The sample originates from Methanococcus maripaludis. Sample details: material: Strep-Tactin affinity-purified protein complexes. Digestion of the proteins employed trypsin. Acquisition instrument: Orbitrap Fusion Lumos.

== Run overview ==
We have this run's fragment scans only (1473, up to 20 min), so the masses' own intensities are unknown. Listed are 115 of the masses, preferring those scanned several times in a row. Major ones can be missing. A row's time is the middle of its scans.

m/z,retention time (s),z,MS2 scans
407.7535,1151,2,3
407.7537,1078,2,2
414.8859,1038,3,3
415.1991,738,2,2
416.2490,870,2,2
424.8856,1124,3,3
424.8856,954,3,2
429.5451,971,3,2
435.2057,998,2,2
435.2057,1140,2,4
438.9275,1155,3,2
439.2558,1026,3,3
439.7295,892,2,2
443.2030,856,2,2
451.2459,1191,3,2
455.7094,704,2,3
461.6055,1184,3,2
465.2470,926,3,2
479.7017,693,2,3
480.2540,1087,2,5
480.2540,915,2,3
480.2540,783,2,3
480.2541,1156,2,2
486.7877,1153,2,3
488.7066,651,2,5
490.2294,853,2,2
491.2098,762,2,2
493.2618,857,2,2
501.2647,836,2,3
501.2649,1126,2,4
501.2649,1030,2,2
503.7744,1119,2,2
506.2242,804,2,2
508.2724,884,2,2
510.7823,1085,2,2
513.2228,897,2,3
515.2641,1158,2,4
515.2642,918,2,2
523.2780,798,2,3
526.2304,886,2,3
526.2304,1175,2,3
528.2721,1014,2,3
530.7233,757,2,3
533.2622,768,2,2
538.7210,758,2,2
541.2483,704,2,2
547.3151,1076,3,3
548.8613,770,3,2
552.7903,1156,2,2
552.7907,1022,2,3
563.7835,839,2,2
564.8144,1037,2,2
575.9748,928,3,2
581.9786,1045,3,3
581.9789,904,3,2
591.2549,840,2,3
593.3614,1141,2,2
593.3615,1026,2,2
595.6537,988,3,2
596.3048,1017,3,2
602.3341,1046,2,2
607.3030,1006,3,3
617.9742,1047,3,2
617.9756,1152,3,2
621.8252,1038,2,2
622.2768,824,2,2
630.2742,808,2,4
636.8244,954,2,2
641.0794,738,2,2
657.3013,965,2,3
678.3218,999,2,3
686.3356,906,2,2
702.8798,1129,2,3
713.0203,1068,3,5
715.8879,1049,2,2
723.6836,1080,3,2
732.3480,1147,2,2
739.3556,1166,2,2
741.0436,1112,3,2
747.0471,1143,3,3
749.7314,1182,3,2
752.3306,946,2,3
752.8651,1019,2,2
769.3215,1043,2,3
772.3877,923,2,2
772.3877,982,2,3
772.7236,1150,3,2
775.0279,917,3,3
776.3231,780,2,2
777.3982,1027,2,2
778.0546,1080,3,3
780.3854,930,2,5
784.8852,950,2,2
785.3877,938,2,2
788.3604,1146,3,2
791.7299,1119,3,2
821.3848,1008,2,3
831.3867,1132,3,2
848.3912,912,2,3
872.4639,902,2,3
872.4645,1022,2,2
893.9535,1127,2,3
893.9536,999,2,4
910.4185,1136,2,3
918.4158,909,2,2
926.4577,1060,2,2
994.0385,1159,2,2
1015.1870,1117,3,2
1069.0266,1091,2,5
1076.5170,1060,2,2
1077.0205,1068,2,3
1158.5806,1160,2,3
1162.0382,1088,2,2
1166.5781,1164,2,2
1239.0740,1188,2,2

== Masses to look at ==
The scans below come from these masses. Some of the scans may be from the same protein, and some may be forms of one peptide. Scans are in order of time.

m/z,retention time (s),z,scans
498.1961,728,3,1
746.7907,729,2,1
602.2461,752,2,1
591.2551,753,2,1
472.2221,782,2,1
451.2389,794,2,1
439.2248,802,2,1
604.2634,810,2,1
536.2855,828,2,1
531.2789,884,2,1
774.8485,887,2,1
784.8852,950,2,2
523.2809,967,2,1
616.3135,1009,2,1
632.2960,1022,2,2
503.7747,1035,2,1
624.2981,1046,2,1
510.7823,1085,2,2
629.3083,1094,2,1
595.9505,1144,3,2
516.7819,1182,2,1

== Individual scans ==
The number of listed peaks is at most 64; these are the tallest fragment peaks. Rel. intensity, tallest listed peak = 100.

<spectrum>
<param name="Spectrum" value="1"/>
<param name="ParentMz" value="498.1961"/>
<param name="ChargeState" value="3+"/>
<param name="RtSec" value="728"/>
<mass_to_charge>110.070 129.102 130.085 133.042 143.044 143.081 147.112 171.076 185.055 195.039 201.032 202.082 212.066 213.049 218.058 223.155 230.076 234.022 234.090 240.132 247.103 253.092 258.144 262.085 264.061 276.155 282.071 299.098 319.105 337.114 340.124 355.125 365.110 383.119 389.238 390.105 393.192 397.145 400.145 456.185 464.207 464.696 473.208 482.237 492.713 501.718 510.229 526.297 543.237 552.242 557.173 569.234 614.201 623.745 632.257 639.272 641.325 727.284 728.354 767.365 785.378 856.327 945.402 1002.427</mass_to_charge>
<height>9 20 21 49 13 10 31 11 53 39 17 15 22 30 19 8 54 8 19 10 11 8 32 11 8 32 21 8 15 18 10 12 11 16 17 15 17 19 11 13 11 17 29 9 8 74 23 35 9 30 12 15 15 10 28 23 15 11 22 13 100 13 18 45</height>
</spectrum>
Annotation: 110.070 -> imm H, 129.102 -> y(1)-H2O, 130.085 -> y(1)-NH3, 133.042 -> imm C(cam), 147.112 -> y(1), 202.082 -> a(2), 212.066 -> b(2)-H2O, 213.049 -> b(2)-NH3, 218.058 -> internal GC[+57.0215], 230.076 -> b(2), 234.090 -> internal C[+57.0215]T-CO, 253.092 -> internal DH, 258.144 -> y(2)-H2O, 262.085 -> internal C[+57.0215]T, 276.155 -> y(2), 319.105 -> internal C[+57.0215]TG, 340.124 -> internal SDH, 389.238 -> y(3), 390.105 -> b(3), 393.192 -> y(7)++, 397.145 -> internal GSDH, 464.207 -> y(8)-H2O++, 464.696 -> y(8)-NH3++, 473.208 -> y(8)++, 492.713 -> y(9)-H2O++, 501.718 -> y(9)++, 526.297 -> y(4), 543.237 -> y(10)-H2O++, 552.242 -> y(10)++, 623.745 -> y(11)-NH3++, 632.257 -> y(11)++, 641.325 -> y(5), 728.354 -> y(6), 767.365 -> y(7)-H2O, 785.378 -> y(7), 945.402 -> y(8), 1002.427 -> y(9)
ID: DNC[+57.0215]TGC[+57.0215]GSDHIEK
Match confidence: very strong

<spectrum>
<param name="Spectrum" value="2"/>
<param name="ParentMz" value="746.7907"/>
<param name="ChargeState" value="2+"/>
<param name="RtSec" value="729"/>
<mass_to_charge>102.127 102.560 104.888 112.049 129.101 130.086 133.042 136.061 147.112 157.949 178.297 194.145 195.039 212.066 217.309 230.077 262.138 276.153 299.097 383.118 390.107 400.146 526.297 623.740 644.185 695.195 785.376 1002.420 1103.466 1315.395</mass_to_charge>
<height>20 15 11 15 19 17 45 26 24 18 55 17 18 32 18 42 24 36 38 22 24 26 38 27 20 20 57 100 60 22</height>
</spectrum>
The same neutral mass as scan 1, at another charge and at about the same time. Recurring here: scan 1's b(2), b(3), y(1), y(2), y(4), y(7) and y(9).
Annotation: 129.101 -> y(1)-H2O, 130.086 -> y(1)-NH3, 133.042 -> imm C(cam), 147.112 -> y(1), 212.066 -> b(2)-H2O, 230.077 -> b(2), 276.153 -> y(2), 390.107 -> b(3), 526.297 -> y(4), 623.740 -> y(11)-NH3++, 785.376 -> y(7), 1002.420 -> y(9), 1103.466 -> y(10)
ID: DNC[+57.0215]TGC[+57.0215]GSDHIEK
Match confidence: very strong

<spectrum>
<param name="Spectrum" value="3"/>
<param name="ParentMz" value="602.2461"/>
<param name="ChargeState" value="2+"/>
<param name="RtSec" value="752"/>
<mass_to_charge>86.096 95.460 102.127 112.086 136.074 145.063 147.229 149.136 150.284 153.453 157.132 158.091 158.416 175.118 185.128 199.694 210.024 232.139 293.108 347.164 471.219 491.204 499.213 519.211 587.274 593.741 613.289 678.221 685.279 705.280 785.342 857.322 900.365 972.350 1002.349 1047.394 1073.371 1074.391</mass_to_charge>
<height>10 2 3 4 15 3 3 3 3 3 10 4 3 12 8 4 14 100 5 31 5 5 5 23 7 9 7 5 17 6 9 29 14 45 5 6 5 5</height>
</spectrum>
Annotation: 86.096 -> imm L/I, 112.086 -> imm R-NH3, 136.074 -> imm Y, 157.132 -> a(2), 158.091 -> y(1)-NH3, 175.118 -> y(1), 185.128 -> b(2), 232.139 -> y(2), 347.164 -> y(3), 471.219 -> a(4), 499.213 -> b(4), 519.211 -> y(5), 685.279 -> b(6), 705.280 -> y(7), 857.322 -> b(8), 972.350 -> b(9), 1073.371 -> y(10)-NH3
ID: IAYEADGDDGR plus a sodium ion in place of a proton (+21.982 Da), site not determined
Match confidence: strong

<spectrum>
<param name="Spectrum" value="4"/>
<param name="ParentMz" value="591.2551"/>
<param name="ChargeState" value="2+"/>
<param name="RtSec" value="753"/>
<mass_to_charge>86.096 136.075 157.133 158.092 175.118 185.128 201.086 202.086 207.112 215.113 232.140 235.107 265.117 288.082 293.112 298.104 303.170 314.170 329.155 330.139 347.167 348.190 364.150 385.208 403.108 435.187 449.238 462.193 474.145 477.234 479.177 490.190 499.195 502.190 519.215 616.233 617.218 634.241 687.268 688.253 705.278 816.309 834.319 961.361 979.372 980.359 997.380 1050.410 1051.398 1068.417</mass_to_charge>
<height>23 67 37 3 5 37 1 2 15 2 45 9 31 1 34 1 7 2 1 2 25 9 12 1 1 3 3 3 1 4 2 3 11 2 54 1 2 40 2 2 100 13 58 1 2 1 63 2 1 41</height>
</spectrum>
Relative to scan 3, the neutral mass is about 21.98 Da lighter. Recurring here: that scan's b(2), y(1), y(2), y(3), y(5) and y(7). Moved by the same mass: that scan's b(4) to 477.234.
Annotation: 86.096 -> imm L/I, 136.075 -> imm Y, 157.133 -> a(2), 158.092 -> y(1)-NH3, 175.118 -> y(1), 185.128 -> b(2), 201.086 -> internal EA, 207.112 -> internal AY-CO, 215.113 -> y(2)-NH3, 232.140 -> y(2), 235.107 -> internal AY, 265.117 -> internal YE-CO, 288.082 -> internal DGD, 293.112 -> internal YE, 329.155 -> y(3)-H2O, 330.139 -> y(3)-NH3, 347.167 -> y(3), 348.190 -> b(3), 364.150 -> internal AYE, 403.108 -> internal DGDD, 435.187 -> internal AYEA, 449.238 -> a(4), 462.193 -> y(4), 477.234 -> b(4), 479.177 -> internal YEAD, 490.190 -> y(9)-H2O++, 499.195 -> y(9)++, 502.190 -> y(5)-NH3, 519.215 -> y(5), 616.233 -> y(6)-H2O, 617.218 -> y(6)-NH3, 634.241 -> y(6), 687.268 -> y(7)-H2O, 688.253 -> y(7)-NH3, 705.278 -> y(7), 816.309 -> y(8)-H2O, 834.319 -> y(8), 979.372 -> y(9)-H2O, 980.359 -> y(9)-NH3, 997.380 -> y(9), 1050.410 -> y(10)-H2O, 1051.398 -> y(10)-NH3, 1068.417 -> y(10)
ID: IAYEADGDDGR
Match confidence: very strong

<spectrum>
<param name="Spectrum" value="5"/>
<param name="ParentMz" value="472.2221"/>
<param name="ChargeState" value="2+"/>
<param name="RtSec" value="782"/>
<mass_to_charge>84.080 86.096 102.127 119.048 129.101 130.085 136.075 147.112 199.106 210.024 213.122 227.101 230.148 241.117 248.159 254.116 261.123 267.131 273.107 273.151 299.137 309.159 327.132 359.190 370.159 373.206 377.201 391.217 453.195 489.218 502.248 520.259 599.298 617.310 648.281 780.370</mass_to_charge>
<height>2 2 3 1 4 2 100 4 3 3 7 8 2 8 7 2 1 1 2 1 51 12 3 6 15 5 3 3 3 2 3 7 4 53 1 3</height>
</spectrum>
Annotation: 84.080 -> imm K-NH3, 129.101 -> y(1)-H2O, 130.085 -> y(1)-NH3, 136.075 -> imm Y, 147.112 -> y(1), 213.122 -> internal PE[+14.0157]-CO, 230.148 -> y(2)-H2O, 241.117 -> internal PE[+14.0157], 248.159 -> y(2), 261.123 -> internal YP, 273.107 -> internal E[+14.0157]E, 299.137 -> a(2), 309.159 -> y(5)++, 327.132 -> b(2), 359.190 -> y(3)-H2O, 370.159 -> internal PE[+14.0157]E, 377.201 -> y(3), 502.248 -> y(4)-H2O, 520.259 -> y(4), 599.298 -> y(5)-H2O, 617.310 -> y(5), 780.370 -> y(6)
ID: YYPE[+14.0157]ETK
Match confidence: weak
Runners-up: YYPEE[+14.0157]TK (weak)
These differ only in where the modification sits.

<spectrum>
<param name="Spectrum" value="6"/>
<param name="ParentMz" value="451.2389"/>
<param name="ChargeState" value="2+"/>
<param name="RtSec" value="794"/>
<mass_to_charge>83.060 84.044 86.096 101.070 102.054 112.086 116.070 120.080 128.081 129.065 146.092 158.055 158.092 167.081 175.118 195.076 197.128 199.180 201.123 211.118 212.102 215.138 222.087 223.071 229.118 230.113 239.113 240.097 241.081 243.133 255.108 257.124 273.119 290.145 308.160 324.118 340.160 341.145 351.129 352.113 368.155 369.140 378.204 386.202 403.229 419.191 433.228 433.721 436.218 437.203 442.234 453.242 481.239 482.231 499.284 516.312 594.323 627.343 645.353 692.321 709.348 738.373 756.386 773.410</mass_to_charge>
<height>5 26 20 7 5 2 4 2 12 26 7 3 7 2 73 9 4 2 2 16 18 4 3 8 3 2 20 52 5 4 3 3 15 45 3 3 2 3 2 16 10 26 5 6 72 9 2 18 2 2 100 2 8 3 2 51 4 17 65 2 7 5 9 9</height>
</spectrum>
Annotation: 84.044 -> imm E-H2O, 86.096 -> imm L/I, 101.070 -> a(1), 102.054 -> imm E, 112.086 -> imm R-NH3, 158.092 -> y(1)-NH3, 175.118 -> y(1), 201.123 -> internal LD-CO, 215.138 -> internal EL-CO, 229.118 -> internal LD, 239.113 -> b(2)-H2O, 240.097 -> b(2)-NH3, 243.133 -> internal EL, 257.124 -> b(2), 273.119 -> y(2)-NH3, 290.145 -> y(2), 368.155 -> b(3)-H2O, 369.140 -> b(3)-NH3, 378.204 -> y(6)-H2O++, 386.202 -> y(3)-NH3, 403.229 -> y(3), 442.234 -> prec-H2O++, 481.239 -> b(4)-H2O, 499.284 -> y(4)-NH3, 516.312 -> y(4), 594.323 -> b(5)-H2O, 627.343 -> y(5)-H2O, 645.353 -> y(5), 709.348 -> b(6)-H2O, 756.386 -> y(6)-NH3, 773.410 -> y(6)
ID: QQELLDR
Match confidence: very strong

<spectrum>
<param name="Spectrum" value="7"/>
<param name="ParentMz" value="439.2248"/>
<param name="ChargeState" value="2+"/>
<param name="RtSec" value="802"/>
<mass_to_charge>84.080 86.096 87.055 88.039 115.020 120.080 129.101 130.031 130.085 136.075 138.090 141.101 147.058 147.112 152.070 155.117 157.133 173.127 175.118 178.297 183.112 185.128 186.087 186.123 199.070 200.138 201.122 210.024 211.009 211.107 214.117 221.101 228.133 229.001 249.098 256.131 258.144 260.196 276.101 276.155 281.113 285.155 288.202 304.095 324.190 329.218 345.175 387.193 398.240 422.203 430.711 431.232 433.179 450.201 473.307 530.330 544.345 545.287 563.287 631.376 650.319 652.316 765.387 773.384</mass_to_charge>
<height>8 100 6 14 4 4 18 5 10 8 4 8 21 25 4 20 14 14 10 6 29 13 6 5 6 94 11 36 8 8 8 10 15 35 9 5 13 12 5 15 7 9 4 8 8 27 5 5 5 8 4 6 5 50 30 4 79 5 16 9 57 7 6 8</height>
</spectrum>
Annotation: 84.080 -> imm K-NH3, 86.096 -> imm L/I, 87.055 -> a(1), 129.101 -> y(1)-H2O, 130.085 -> y(1)-NH3, 147.112 -> y(1), 173.127 -> internal LS-CO, 183.112 -> internal LS-H2O, 200.138 -> a(2), 201.122 -> internal LS, 211.107 -> b(2)-NH3, 228.133 -> b(2), 258.144 -> y(2)-H2O, 276.101 -> internal C[+71.0371]E-CO, 276.155 -> y(2), 304.095 -> internal C[+71.0371]E, 430.711 -> prec-NH3++, 433.179 -> y(3)-NH3, 450.201 -> y(3), 563.287 -> y(4), 650.319 -> y(5)
ID: NLSIC[+71.0371]EK
Match confidence: strong

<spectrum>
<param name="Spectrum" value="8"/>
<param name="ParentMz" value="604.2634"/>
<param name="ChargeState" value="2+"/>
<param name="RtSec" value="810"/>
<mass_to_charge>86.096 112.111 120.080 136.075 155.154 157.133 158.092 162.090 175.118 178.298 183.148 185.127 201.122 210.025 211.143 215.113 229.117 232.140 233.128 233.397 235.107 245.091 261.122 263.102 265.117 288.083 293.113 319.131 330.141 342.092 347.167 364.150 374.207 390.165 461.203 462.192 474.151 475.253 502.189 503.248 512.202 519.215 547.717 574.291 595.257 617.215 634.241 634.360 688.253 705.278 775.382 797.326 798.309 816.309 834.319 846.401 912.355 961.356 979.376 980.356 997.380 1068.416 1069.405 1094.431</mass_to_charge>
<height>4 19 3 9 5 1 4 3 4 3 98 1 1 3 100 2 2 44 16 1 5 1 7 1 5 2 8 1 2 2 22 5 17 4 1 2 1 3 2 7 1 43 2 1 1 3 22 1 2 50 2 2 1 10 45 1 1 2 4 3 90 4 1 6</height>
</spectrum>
Relative to scan 4, this peptide measures about 26.02 Da heavier. The peaks in common include scan 4's y(3), y(4), y(5), y(6), y(7), y(8), y(9) and y(10). Moved by the same mass: scan 4's b(2) to 211.143, b(3) to 374.207, b(4) to 503.248.
Annotation: 86.096 -> imm L/I, 112.111 -> a(1), 136.075 -> imm Y, 158.092 -> y(1)-NH3, 175.118 -> y(1), 183.148 -> a(2), 211.143 -> b(2), 215.113 -> y(2)-NH3, 232.140 -> y(2), 235.107 -> internal AY, 265.117 -> internal YE-CO, 288.083 -> internal DGD, 293.113 -> internal YE, 330.141 -> y(3)-NH3, 347.167 -> y(3), 364.150 -> internal AYE, 374.207 -> b(3), 462.192 -> y(4), 475.253 -> a(4), 502.189 -> y(5)-NH3, 503.248 -> b(4), 519.215 -> y(5), 574.291 -> b(5), 595.257 -> prec-H2O++, 617.215 -> y(6)-NH3, 634.241 -> y(6), 688.253 -> y(7)-NH3, 705.278 -> y(7), 816.309 -> y(8)-H2O, 834.319 -> y(8), 979.376 -> y(9)-H2O, 980.356 -> y(9)-NH3, 997.380 -> y(9), 1068.416 -> y(10)
ID: [+26.0157]-IAYEADGDDGR
Match confidence: strong

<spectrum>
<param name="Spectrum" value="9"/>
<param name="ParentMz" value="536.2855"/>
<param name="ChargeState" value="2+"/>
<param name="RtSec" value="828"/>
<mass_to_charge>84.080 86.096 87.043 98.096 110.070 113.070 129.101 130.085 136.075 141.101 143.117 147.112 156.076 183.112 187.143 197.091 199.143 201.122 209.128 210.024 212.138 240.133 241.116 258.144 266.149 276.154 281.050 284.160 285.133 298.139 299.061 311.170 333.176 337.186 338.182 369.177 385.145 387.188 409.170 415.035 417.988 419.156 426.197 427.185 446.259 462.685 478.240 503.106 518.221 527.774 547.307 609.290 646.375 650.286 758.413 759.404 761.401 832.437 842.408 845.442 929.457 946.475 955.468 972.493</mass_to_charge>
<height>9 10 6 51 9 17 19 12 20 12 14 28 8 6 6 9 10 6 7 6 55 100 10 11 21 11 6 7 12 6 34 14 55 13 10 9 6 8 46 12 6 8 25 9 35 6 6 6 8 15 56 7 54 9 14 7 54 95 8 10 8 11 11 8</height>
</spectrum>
Annotation: 84.080 -> imm K-NH3, 86.096 -> imm L/I, 98.096 -> a(1), 129.101 -> y(1)-H2O, 130.085 -> y(1)-NH3, 147.112 -> y(1), 183.112 -> internal VT-H2O, 201.122 -> internal VT, 212.138 -> a(2), 240.133 -> b(2), 258.144 -> y(2)-H2O, 276.154 -> y(2), 311.170 -> b(3), 333.176 -> y(3), 387.188 -> internal ADVT, 409.170 -> b(4)-NH3, 426.197 -> b(4), 446.259 -> y(4), 527.774 -> prec-NH3++, 547.307 -> y(5), 609.290 -> b(6)-NH3, 646.375 -> y(6), 761.401 -> y(7), 832.437 -> y(8), 929.457 -> y(9)-NH3, 946.475 -> y(9)
ID: [+26.0157]-VNADVTLGEK
Match confidence: strong

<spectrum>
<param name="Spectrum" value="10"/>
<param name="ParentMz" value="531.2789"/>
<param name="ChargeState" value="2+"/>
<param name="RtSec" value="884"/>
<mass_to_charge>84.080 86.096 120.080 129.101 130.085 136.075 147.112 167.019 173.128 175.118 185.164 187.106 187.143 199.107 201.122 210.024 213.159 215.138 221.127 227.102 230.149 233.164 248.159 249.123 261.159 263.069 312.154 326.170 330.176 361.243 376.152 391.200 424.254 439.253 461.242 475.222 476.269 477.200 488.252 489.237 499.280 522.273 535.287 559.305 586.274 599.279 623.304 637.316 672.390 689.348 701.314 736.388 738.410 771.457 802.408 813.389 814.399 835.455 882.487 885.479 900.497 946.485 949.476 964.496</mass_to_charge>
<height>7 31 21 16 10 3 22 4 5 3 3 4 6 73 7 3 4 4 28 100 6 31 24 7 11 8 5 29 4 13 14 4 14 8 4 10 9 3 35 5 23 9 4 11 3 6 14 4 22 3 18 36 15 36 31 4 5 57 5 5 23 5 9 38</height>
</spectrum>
Annotation: 84.080 -> imm K-NH3, 86.096 -> imm L/I, 129.101 -> y(1)-H2O, 130.085 -> y(1)-NH3, 147.112 -> y(1), 185.164 -> internal VL-CO, 187.143 -> internal IT-CO, 199.107 -> a(2), 213.159 -> internal VL, 215.138 -> internal IT, 227.102 -> b(2), 230.149 -> y(2)-H2O, 248.159 -> y(2), 263.069 -> internal M[+15.9949]D, 312.154 -> y(5)++, 326.170 -> b(3), 361.243 -> y(3), 376.152 -> internal LM[+15.9949]D, 439.253 -> b(4), 475.222 -> internal VLM[+15.9949]D, 476.269 -> y(4), 477.200 -> internal M[+15.9949]DIT, 489.237 -> internal EVLM[+15.9949], 499.280 -> prec-CH4SO++, 522.273 -> prec-H2O++, 559.305 -> y(5)-CH4SO, 623.304 -> y(5), 637.316 -> b(6)-CH4SO, 672.390 -> y(6)-CH4SO, 701.314 -> b(6), 736.388 -> y(6), 771.457 -> y(7)-CH4SO, 814.399 -> b(7), 835.455 -> y(7), 900.497 -> y(8)-CH4SO, 946.485 -> y(8)-H2O, 964.496 -> y(8)
ID: PEVLM[+15.9949]DITK
Match confidence: very strong

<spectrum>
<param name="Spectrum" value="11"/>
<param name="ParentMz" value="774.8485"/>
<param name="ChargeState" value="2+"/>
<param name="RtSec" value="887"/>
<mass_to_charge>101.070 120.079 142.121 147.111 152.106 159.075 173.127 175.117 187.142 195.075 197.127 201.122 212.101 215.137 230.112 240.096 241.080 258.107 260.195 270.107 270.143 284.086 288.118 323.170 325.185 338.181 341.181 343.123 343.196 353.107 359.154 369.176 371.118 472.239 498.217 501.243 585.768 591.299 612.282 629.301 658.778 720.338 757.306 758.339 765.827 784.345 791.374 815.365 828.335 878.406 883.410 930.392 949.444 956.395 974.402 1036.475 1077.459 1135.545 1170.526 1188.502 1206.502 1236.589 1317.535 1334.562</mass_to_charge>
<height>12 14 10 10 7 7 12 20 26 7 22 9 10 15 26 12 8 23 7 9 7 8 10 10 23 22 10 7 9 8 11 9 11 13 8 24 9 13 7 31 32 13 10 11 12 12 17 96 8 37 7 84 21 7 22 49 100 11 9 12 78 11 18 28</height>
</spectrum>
Annotation: 101.070 -> imm Q, 120.079 -> imm F, 175.117 -> y(1), 187.142 -> a(2), 197.127 -> b(2)-H2O, 212.101 -> internal TQ-H2O, 215.137 -> b(2), 230.112 -> internal TQ, 240.096 -> internal QE-H2O, 258.107 -> internal QE, 325.185 -> b(3)-H2O, 338.181 -> y(2), 343.196 -> b(3), 359.154 -> internal TQE, 472.239 -> b(4), 501.243 -> y(3), 629.301 -> y(4), 658.778 -> y(10)-H2O++, 758.339 -> y(5), 815.365 -> y(6), 930.392 -> y(7), 1077.459 -> y(8), 1206.502 -> y(9), 1317.535 -> y(10)-NH3, 1334.562 -> y(10)
ID: LTQEFDGEQYYR
Match confidence: very strong

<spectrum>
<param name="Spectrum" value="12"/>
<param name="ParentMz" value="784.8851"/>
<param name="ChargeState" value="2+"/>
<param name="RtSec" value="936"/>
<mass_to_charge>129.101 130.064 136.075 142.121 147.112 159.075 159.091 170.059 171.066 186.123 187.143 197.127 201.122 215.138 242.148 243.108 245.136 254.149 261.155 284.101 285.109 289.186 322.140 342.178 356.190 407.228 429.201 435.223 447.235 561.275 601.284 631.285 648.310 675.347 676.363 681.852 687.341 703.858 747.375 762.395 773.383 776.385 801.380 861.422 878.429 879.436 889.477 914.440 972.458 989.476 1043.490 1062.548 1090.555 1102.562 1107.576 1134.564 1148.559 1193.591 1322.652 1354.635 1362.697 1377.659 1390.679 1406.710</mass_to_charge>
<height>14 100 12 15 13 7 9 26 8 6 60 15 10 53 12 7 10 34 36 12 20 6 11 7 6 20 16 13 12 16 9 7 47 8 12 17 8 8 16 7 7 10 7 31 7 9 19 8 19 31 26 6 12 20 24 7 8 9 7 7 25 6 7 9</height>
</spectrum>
Annotation: nothing assigned
ID: unknown

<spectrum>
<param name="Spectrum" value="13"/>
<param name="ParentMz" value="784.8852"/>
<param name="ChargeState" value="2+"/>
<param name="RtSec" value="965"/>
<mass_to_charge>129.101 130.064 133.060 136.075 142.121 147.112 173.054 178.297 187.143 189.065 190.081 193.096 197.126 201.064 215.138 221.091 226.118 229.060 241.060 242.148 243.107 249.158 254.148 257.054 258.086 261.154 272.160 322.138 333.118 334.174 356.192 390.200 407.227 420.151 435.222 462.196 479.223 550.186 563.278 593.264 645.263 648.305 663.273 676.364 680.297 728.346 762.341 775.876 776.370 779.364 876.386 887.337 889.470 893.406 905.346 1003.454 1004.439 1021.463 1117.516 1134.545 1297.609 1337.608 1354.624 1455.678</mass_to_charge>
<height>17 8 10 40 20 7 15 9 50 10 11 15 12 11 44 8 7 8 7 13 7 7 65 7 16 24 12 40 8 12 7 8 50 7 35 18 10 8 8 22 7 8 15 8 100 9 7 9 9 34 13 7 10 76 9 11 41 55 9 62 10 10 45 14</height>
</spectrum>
Annotation: 129.101 -> y(1)-H2O, 136.075 -> imm Y, 147.112 -> y(1), 187.143 -> a(2), 193.096 -> internal GY-CO, 197.126 -> b(2)-H2O, 215.138 -> b(2), 221.091 -> internal GY, 242.148 -> internal LQ, 243.107 -> internal QN, 254.148 -> b(3)-H2O, 261.154 -> y(2), 272.160 -> b(3), 322.138 -> internal TGY, 333.118 -> internal NW[+31.9898], 334.174 -> internal GYL, 356.192 -> internal LQN, 407.227 -> a(4), 420.151 -> internal SNW[+31.9898], 435.222 -> b(4), 462.196 -> y(3)-NH3, 479.223 -> y(3), 593.264 -> y(4), 663.273 -> y(5)-NH3, 676.364 -> b(6), 680.297 -> y(5), 728.346 -> y(12)++, 762.341 -> y(6)-NH3, 775.876 -> prec-H2O++, 776.370 -> prec-NH3++, 779.364 -> y(6), 876.386 -> y(7)-NH3, 889.470 -> b(8), 893.406 -> y(7), 1003.454 -> y(8)-H2O, 1004.439 -> y(8)-NH3, 1021.463 -> y(8), 1117.516 -> y(9)-NH3, 1134.545 -> y(9), 1297.609 -> y(10), 1337.608 -> y(11)-NH3, 1354.624 -> y(11), 1455.678 -> y(12)
ID: ITGYLQNVSNW[+31.9898]NK
Match confidence: strong

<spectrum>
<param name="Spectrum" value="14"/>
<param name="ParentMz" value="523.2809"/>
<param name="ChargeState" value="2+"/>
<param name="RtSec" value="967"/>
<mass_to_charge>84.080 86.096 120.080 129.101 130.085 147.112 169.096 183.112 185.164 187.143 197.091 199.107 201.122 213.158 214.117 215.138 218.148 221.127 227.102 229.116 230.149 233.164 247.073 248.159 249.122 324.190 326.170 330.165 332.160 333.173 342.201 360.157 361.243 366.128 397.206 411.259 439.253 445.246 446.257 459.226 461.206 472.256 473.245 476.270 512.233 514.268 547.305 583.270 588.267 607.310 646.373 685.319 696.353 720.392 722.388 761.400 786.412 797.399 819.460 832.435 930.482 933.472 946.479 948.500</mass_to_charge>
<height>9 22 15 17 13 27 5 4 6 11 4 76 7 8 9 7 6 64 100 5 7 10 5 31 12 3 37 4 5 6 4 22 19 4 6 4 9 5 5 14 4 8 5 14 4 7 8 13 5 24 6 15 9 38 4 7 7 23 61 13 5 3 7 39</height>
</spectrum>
Against scan 10, the neutral mass is about 16.00 Da lighter. Recurring here: that scan's b(2), b(3), b(4), y(1), y(2), y(3) and y(4). Shifted by that mass: that scan's b(6) to 685.319, y(5) to 607.310, y(6) to 720.392, y(7) to 819.460, y(8) to 948.500.
Annotation: 84.080 -> imm K-NH3, 86.096 -> imm L/I, 129.101 -> y(1)-H2O, 130.085 -> y(1)-NH3, 147.112 -> y(1), 185.164 -> internal VL-CO, 187.143 -> internal IT-CO, 199.107 -> a(2), 201.122 -> internal EV-CO, 213.158 -> internal VL, 215.138 -> internal IT, 227.102 -> b(2), 229.116 -> internal EV, 230.149 -> y(2)-H2O, 247.073 -> internal MD, 248.159 -> y(2), 324.190 -> internal EVL-H2O, 326.170 -> b(3), 330.165 -> internal DIT, 342.201 -> internal EVL, 360.157 -> internal LMD, 361.243 -> y(3), 411.259 -> a(4), 439.253 -> b(4), 459.226 -> internal VLMD, 461.206 -> internal MDIT, 476.270 -> y(4), 607.310 -> y(5), 685.319 -> b(6), 720.392 -> y(6), 819.460 -> y(7), 948.500 -> y(8)
ID: PEVLMDITK
Match confidence: very strong

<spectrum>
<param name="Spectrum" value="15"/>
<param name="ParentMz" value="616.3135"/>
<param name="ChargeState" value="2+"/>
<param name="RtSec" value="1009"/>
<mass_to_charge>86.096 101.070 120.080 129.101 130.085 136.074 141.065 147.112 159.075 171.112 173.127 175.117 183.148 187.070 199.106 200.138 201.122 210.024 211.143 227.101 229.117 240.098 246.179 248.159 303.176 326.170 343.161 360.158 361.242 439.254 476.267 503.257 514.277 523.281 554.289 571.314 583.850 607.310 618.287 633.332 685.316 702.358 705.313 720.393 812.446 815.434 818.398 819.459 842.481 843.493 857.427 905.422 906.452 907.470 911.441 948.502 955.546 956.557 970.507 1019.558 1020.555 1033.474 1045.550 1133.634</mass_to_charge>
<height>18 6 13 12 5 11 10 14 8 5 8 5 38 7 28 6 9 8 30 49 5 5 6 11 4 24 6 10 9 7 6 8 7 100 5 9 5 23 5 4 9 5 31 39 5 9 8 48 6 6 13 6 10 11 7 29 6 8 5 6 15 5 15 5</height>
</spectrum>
Against scan 14, the neutral mass is about 186.07 Da heavier. Shared peaks include scan 14's y(1), y(2), y(3), y(4), y(5), y(6), y(7) and y(8).
Annotation: 86.096 -> imm L/I, 129.101 -> y(1)-H2O, 130.085 -> y(1)-NH3, 147.112 -> y(1), 159.075 -> a(2), 187.070 -> b(2), 248.159 -> y(2), 326.170 -> internal PEV, 360.158 -> internal LMD, 361.242 -> y(3), 439.254 -> internal PEVL, 476.267 -> y(4), 514.277 -> y(9)-H2O++, 523.281 -> y(9)++, 607.310 -> y(5), 685.316 -> internal PEVLMD, 720.393 -> y(6), 819.459 -> y(7), 948.502 -> y(8), 1045.550 -> y(9)
ID: ADPEVLMDITK
Match confidence: very strong

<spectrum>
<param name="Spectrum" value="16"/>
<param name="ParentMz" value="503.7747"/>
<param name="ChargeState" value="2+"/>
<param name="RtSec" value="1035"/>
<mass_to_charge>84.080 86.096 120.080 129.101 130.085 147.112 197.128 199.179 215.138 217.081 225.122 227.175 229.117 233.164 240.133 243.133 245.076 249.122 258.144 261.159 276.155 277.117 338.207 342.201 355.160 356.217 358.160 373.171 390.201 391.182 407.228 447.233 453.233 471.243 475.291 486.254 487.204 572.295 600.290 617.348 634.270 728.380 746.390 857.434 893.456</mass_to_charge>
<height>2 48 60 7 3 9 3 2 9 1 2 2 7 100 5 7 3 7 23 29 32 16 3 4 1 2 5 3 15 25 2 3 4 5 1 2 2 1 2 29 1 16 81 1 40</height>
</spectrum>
Annotation: 84.080 -> imm K-NH3, 86.096 -> imm L/I, 120.080 -> imm F, 129.101 -> y(1)-H2O, 130.085 -> y(1)-NH3, 147.112 -> y(1), 199.179 -> internal IL-CO, 215.138 -> internal EI-CO, 217.081 -> internal DE-CO, 225.122 -> internal EI-H2O, 227.175 -> internal IL, 229.117 -> internal LD, 233.164 -> a(2), 243.133 -> internal EI, 245.076 -> internal DE, 249.122 -> internal FE-CO, 258.144 -> y(2)-H2O, 261.159 -> b(2), 276.155 -> y(2), 277.117 -> internal FE, 338.207 -> internal EIL-H2O, 342.201 -> internal ILD, 356.217 -> internal EIL, 358.160 -> internal LDE, 373.171 -> y(3)-H2O, 390.201 -> b(3), 391.182 -> y(3), 447.233 -> y(7)++, 471.243 -> internal EILD, 486.254 -> y(4)-H2O, 617.348 -> y(5), 728.380 -> y(6)-H2O, 746.390 -> y(6), 893.456 -> y(7)
ID: LFEILDEK
Match confidence: very strong

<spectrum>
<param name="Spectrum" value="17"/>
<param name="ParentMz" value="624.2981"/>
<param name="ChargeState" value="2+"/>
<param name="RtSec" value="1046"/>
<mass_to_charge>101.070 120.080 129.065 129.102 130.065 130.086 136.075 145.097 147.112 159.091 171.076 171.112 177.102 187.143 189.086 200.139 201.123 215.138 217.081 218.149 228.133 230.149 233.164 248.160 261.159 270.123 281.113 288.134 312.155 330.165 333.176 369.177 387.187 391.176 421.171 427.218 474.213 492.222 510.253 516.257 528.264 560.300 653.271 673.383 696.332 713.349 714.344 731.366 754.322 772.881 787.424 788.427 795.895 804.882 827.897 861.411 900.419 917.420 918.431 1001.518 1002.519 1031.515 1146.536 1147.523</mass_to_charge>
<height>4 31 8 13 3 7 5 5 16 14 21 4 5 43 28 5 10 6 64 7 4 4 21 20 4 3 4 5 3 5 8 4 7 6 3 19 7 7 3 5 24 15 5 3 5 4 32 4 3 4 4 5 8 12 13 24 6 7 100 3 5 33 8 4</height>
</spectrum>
Annotation: nothing assigned
ID: unknown

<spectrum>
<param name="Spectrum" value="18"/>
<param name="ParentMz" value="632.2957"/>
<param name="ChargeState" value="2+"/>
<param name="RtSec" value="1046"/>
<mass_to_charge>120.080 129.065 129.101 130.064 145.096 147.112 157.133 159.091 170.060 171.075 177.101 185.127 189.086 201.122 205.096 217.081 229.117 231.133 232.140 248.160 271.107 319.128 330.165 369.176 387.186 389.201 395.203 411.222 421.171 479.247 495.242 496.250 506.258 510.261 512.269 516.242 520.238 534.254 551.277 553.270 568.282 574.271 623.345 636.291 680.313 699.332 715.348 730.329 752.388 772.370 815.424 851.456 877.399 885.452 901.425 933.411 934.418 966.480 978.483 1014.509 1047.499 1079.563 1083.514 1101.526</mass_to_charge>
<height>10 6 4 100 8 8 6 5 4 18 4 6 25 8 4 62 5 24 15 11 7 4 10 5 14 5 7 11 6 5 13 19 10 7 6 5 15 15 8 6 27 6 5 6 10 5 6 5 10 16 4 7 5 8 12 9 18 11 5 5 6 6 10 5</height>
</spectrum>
Annotation: 120.080 -> imm F, 129.101 -> y(1)-H2O, 147.112 -> y(1), 159.091 -> imm W, 189.086 -> a(2), 217.081 -> b(2), 231.133 -> y(2)-NH3, 248.160 -> y(2), 330.165 -> b(3), 369.176 -> b(4)-H2O, 387.186 -> b(4), 411.222 -> y(3), 495.242 -> y(4)-NH3, 506.258 -> a(5), 512.269 -> y(4), 516.242 -> b(5)-H2O, 534.254 -> b(5), 877.399 -> y(6), 934.418 -> y(7)
ID: TDIGFW[+31.9898]TYTK
Match confidence: strong

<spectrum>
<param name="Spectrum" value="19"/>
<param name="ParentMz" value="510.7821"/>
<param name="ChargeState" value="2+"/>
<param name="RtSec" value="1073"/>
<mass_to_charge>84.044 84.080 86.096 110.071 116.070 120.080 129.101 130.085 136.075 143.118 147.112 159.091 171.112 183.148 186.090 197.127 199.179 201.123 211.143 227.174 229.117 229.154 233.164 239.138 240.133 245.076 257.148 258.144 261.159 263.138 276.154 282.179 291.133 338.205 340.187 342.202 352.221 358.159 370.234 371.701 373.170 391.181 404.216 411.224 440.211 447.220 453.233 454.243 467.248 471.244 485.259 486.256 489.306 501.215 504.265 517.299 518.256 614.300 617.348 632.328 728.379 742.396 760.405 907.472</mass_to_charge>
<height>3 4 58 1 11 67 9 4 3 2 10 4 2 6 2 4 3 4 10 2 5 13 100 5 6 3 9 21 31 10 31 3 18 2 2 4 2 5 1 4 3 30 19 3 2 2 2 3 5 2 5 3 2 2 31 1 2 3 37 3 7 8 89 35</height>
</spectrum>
Against scan 16, this peptide measures about 14.01 Da heavier. The peaks in common include that scan's b(2), y(1), y(2), y(3) and y(5). Shifted by that mass, divided by the ion's charge: that scan's b(3) to 404.216, y(6) to 760.405, y(7) to 907.472, y(7)++ to 454.243.
Annotation: 84.044 -> imm E-H2O, 84.080 -> imm K-NH3, 86.096 -> imm L/I, 120.080 -> imm F, 129.101 -> y(1)-H2O, 130.085 -> y(1)-NH3, 147.112 -> y(1), 199.179 -> internal IL-CO, 201.123 -> internal LD-CO, 227.174 -> internal IL, 229.117 -> internal LD, 229.154 -> internal E[+14.0157]I-CO, 233.164 -> a(2), 239.138 -> internal E[+14.0157]I-H2O, 245.076 -> internal DE, 257.148 -> internal E[+14.0157]I, 258.144 -> y(2)-H2O, 261.159 -> b(2), 263.138 -> internal FE[+14.0157]-CO, 276.154 -> y(2), 291.133 -> internal FE[+14.0157], 342.202 -> internal ILD, 352.221 -> internal E[+14.0157]IL-H2O, 358.159 -> internal LDE, 370.234 -> internal E[+14.0157]IL, 371.701 -> y(6)-H2O++, 373.170 -> y(3)-H2O, 391.181 -> y(3), 404.216 -> b(3), 454.243 -> y(7)++, 471.244 -> internal ILDE, 485.259 -> internal E[+14.0157]ILD, 486.256 -> y(4)-H2O, 489.306 -> a(4), 504.265 -> y(4), 517.299 -> b(4), 617.348 -> y(5), 742.396 -> y(6)-H2O, 760.405 -> y(6), 907.472 -> y(7)
ID: LFE[+14.0157]ILDEK
Match confidence: strong

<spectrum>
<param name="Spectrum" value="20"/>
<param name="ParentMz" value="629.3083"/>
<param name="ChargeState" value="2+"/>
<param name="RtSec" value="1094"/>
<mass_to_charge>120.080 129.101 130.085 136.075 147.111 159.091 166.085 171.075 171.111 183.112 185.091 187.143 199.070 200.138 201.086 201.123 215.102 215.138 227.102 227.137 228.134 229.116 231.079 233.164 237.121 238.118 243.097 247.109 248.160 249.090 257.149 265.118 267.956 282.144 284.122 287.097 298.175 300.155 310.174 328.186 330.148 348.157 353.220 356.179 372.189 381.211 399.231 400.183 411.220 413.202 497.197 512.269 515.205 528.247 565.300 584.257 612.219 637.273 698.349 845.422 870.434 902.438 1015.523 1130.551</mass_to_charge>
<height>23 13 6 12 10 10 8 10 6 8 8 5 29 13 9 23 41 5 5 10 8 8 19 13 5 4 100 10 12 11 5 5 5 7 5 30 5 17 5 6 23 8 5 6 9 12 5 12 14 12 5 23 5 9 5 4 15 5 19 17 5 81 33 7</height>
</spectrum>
Compared with scan 18, the neutral mass is about 5.97 Da lighter. Shared peaks include that scan's y(1), y(2), y(3) and y(4).
Annotation: 120.080 -> imm F, 129.101 -> y(1)-H2O, 130.085 -> y(1)-NH3, 136.075 -> imm Y, 147.111 -> y(1), 159.091 -> imm W, 171.111 -> internal IG, 201.123 -> internal DI-CO, 215.102 -> a(2), 229.116 -> internal DI, 237.121 -> internal TY-CO, 243.097 -> b(2), 247.109 -> internal TY-H2O, 248.160 -> y(2), 265.118 -> internal TY, 328.186 -> a(3), 356.179 -> b(3), 411.220 -> y(3), 413.202 -> b(4), 512.269 -> y(4), 698.349 -> y(5), 845.422 -> y(6), 902.438 -> y(7), 1015.523 -> y(8), 1130.551 -> y(9)
ID: [+26.0157]-TDIGFWTYTK
Match confidence: strong

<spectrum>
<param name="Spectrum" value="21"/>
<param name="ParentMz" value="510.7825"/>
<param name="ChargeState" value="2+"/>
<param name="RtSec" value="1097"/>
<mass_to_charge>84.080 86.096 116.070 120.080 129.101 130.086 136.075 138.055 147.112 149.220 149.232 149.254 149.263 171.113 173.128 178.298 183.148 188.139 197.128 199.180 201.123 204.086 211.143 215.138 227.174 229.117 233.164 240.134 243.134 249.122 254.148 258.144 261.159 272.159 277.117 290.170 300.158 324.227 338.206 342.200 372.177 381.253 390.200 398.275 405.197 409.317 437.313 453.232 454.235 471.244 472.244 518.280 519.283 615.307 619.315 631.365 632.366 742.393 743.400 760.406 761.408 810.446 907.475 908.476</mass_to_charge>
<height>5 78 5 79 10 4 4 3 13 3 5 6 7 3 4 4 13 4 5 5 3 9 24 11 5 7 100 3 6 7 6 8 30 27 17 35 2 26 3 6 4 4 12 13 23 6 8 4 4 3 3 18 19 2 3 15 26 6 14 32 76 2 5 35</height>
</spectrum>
Same precursor as scan 19 and at about the same time. A modification may sit on another residue here, which would move the fragments between the two sites. Recurring here: that scan's b(2), y(1), y(6) and y(7).
Annotation: 84.080 -> imm K-NH3, 86.096 -> imm L/I, 120.080 -> imm F, 129.101 -> y(1)-H2O, 130.086 -> y(1)-NH3, 147.112 -> y(1), 199.180 -> internal IL-CO, 201.123 -> internal LD-CO, 215.138 -> internal EI-CO, 227.174 -> internal IL, 229.117 -> internal LD, 233.164 -> a(2), 243.134 -> internal EI, 249.122 -> internal FE-CO, 261.159 -> b(2), 272.159 -> y(2)-H2O, 277.117 -> internal FE, 290.170 -> y(2), 342.200 -> internal ILD, 372.177 -> internal LDE[+14.0157], 390.200 -> b(3), 405.197 -> y(3), 471.244 -> internal EILD, 518.280 -> y(4), 631.365 -> y(5), 742.393 -> y(6)-H2O, 760.406 -> y(6), 907.475 -> y(7)
ID: LFEILDE[+14.0157]K
Match confidence: strong

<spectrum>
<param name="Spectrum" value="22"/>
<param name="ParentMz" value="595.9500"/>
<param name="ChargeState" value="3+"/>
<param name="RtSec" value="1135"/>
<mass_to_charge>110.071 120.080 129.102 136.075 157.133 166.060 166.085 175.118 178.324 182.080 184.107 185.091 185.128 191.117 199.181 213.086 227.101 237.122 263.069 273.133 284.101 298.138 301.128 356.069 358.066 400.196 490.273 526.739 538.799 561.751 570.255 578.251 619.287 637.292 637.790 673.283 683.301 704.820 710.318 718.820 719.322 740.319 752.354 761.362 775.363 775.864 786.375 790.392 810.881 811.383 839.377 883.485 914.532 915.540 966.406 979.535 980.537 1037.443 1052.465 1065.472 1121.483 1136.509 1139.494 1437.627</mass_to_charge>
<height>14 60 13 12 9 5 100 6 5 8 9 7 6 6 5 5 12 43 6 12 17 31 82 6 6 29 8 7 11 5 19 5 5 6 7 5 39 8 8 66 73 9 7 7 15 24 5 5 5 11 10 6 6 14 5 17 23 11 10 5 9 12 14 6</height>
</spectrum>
Annotation: 110.071 -> imm H, 120.080 -> imm F, 136.075 -> imm Y, 157.133 -> internal AL-CO, 166.085 -> y(1), 185.091 -> internal SP, 185.128 -> internal AL, 227.101 -> internal PE, 237.122 -> y(2), 273.133 -> a(2), 298.138 -> internal PEA, 301.128 -> b(2), 400.196 -> b(3), 526.739 -> b(9)++, 570.255 -> b(10)++, 673.283 -> b(6), 683.301 -> b(12)++, 718.820 -> b(13)++, 719.322 -> b(13)++ isotope, 775.363 -> b(14)++, 775.864 -> b(14)++ isotope, 786.375 -> b(7), 810.881 -> b(15)++, 1052.465 -> b(9), 1121.483 -> b(10)-H2O, 1139.494 -> b(10)
ID: YHVGSELHESPEALAF
Match confidence: very strong

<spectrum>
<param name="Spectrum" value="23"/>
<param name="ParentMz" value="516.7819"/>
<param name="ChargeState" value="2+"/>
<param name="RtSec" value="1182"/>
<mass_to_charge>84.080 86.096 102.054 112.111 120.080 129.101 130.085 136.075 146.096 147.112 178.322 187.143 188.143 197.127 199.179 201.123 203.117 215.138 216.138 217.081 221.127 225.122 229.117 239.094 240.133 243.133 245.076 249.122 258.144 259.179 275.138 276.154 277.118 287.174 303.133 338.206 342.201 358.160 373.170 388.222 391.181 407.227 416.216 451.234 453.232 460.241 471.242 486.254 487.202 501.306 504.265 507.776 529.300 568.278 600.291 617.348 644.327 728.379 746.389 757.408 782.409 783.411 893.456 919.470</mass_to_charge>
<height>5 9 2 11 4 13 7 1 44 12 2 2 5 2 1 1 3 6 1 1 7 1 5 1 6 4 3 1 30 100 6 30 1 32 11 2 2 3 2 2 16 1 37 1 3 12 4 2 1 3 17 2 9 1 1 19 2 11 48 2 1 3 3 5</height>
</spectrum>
Against scan 16, this peptide measures about 26.01 Da heavier. Recurring here: scan 16's y(1), y(2), y(3), y(5), y(6) and y(7). Moved by the same mass: scan 16's b(2) to 287.174, b(3) to 416.216.
Annotation: 84.080 -> imm K-NH3, 86.096 -> imm L/I, 102.054 -> imm E, 112.111 -> a(1), 120.080 -> imm F, 129.101 -> y(1)-H2O, 130.085 -> y(1)-NH3, 147.112 -> y(1), 201.123 -> internal LD-CO, 215.138 -> internal EI-CO, 217.081 -> internal DE-CO, 225.122 -> internal EI-H2O, 229.117 -> internal LD, 243.133 -> internal EI, 245.076 -> internal DE, 249.122 -> internal FE-CO, 258.144 -> y(2)-H2O, 259.179 -> a(2), 276.154 -> y(2), 277.118 -> internal FE, 287.174 -> b(2), 342.201 -> internal ILD, 358.160 -> internal LDE, 373.170 -> y(3)-H2O, 388.222 -> a(3), 391.181 -> y(3), 416.216 -> b(3), 471.242 -> internal EILD, 486.254 -> y(4)-H2O, 501.306 -> a(4), 504.265 -> y(4), 507.776 -> prec-H2O++, 529.300 -> b(4), 617.348 -> y(5), 728.379 -> y(6)-H2O, 746.389 -> y(6), 757.408 -> b(6), 893.456 -> y(7)
ID: [+26.0157]-LFEILDEK
Match confidence: moderate

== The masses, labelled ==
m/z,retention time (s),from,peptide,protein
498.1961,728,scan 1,DNC[+57.0215]TGC[+57.0215]GSDHIEK,Ribonucleoside-triphosphate reductase (A0A7J9S1K7)
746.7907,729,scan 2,DNC[+57.0215]TGC[+57.0215]GSDHIEK,Ribonucleoside-triphosphate reductase (A0A7J9S1K7)
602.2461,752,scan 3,"IAYEADGDDGR and a sodium ion in place of a proton (+21.982 Da), position not fixed by the fragments",Ribonucleoside-triphosphate reductase (A0A7J9S1K7)
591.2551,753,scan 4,IAYEADGDDGR,Ribonucleoside-triphosphate reductase (A0A7J9S1K7)
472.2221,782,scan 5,YYPE[+14.0157]ETK (site uncertain),Ribonucleoside-triphosphate reductase (A0A7J9S1K7)
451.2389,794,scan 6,QQELLDR,Ribonucleoside-triphosphate reductase (A0A7J9S1K7)
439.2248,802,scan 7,NLSIC[+71.0371]EK,Ribonucleoside-triphosphate reductase (A0A7J9S1K7)
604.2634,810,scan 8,[+26.0157]-IAYEADGDDGR,Ribonucleoside-triphosphate reductase (A0A7J9S1K7)
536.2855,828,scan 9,[+26.0157]-VNADVTLGEK,Ribonucleoside-triphosphate reductase (A0A7J9S1K7)
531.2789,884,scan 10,PEVLM[+15.9949]DITK,Ribonucleoside-triphosphate reductase (A0A7J9S1K7)
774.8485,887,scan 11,LTQEFDGEQYYR,Ribonucleoside-triphosphate reductase (A0A7J9S1K7)
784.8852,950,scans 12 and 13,ITGYLQNVSNW[+31.9898]NK,Ribonucleoside-triphosphate reductase (A0A7J9S1K7)
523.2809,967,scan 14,PEVLMDITK,Ribonucleoside-triphosphate reductase (A0A7J9S1K7)
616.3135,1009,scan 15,ADPEVLMDITK,Ribonucleoside-triphosphate reductase (A0A7J9S1K7)
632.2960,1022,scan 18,TDIGFW[+31.9898]TYTK,Ribonucleoside-triphosphate reductase (A0A7J9S1K7)
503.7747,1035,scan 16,LFEILDEK,Ribonucleoside-triphosphate reductase (A0A7J9S1K7)
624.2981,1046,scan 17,no label,-
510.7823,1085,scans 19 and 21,LFE[+14.0157]ILDEK,Ribonucleoside-triphosphate reductase (A0A7J9S1K7)
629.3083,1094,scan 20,[+26.0157]-TDIGFWTYTK,Ribonucleoside-triphosphate reductase (A0A7J9S1K7)
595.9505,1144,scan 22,YHVGSELHESPEALAF,Ribonucleoside-triphosphate reductase (A0A7J9S1K7)
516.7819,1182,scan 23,[+26.0157]-LFEILDEK (uncertain),"Ribonucleoside-triphosphate reductase (A0A7J9S1K7), if the peptide is right"

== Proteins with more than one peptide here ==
- Scans 1, 2, 3, 4, 5, 6, 7, 8, 9, 10, 11, 13, 14, 15, 16, 18, 19, 20, 21 and 22: 13 peptides of Ribonucleoside-triphosphate reductase (HNP97_001646, A0A7J9S1K7). These scans cover residues 484-502, 530-541, 560-575, 619-625, 648-657, 683-693, 698-714, 724-736, 740-752 and 755-761 of its 770 residues. Scan 23 may belong here too.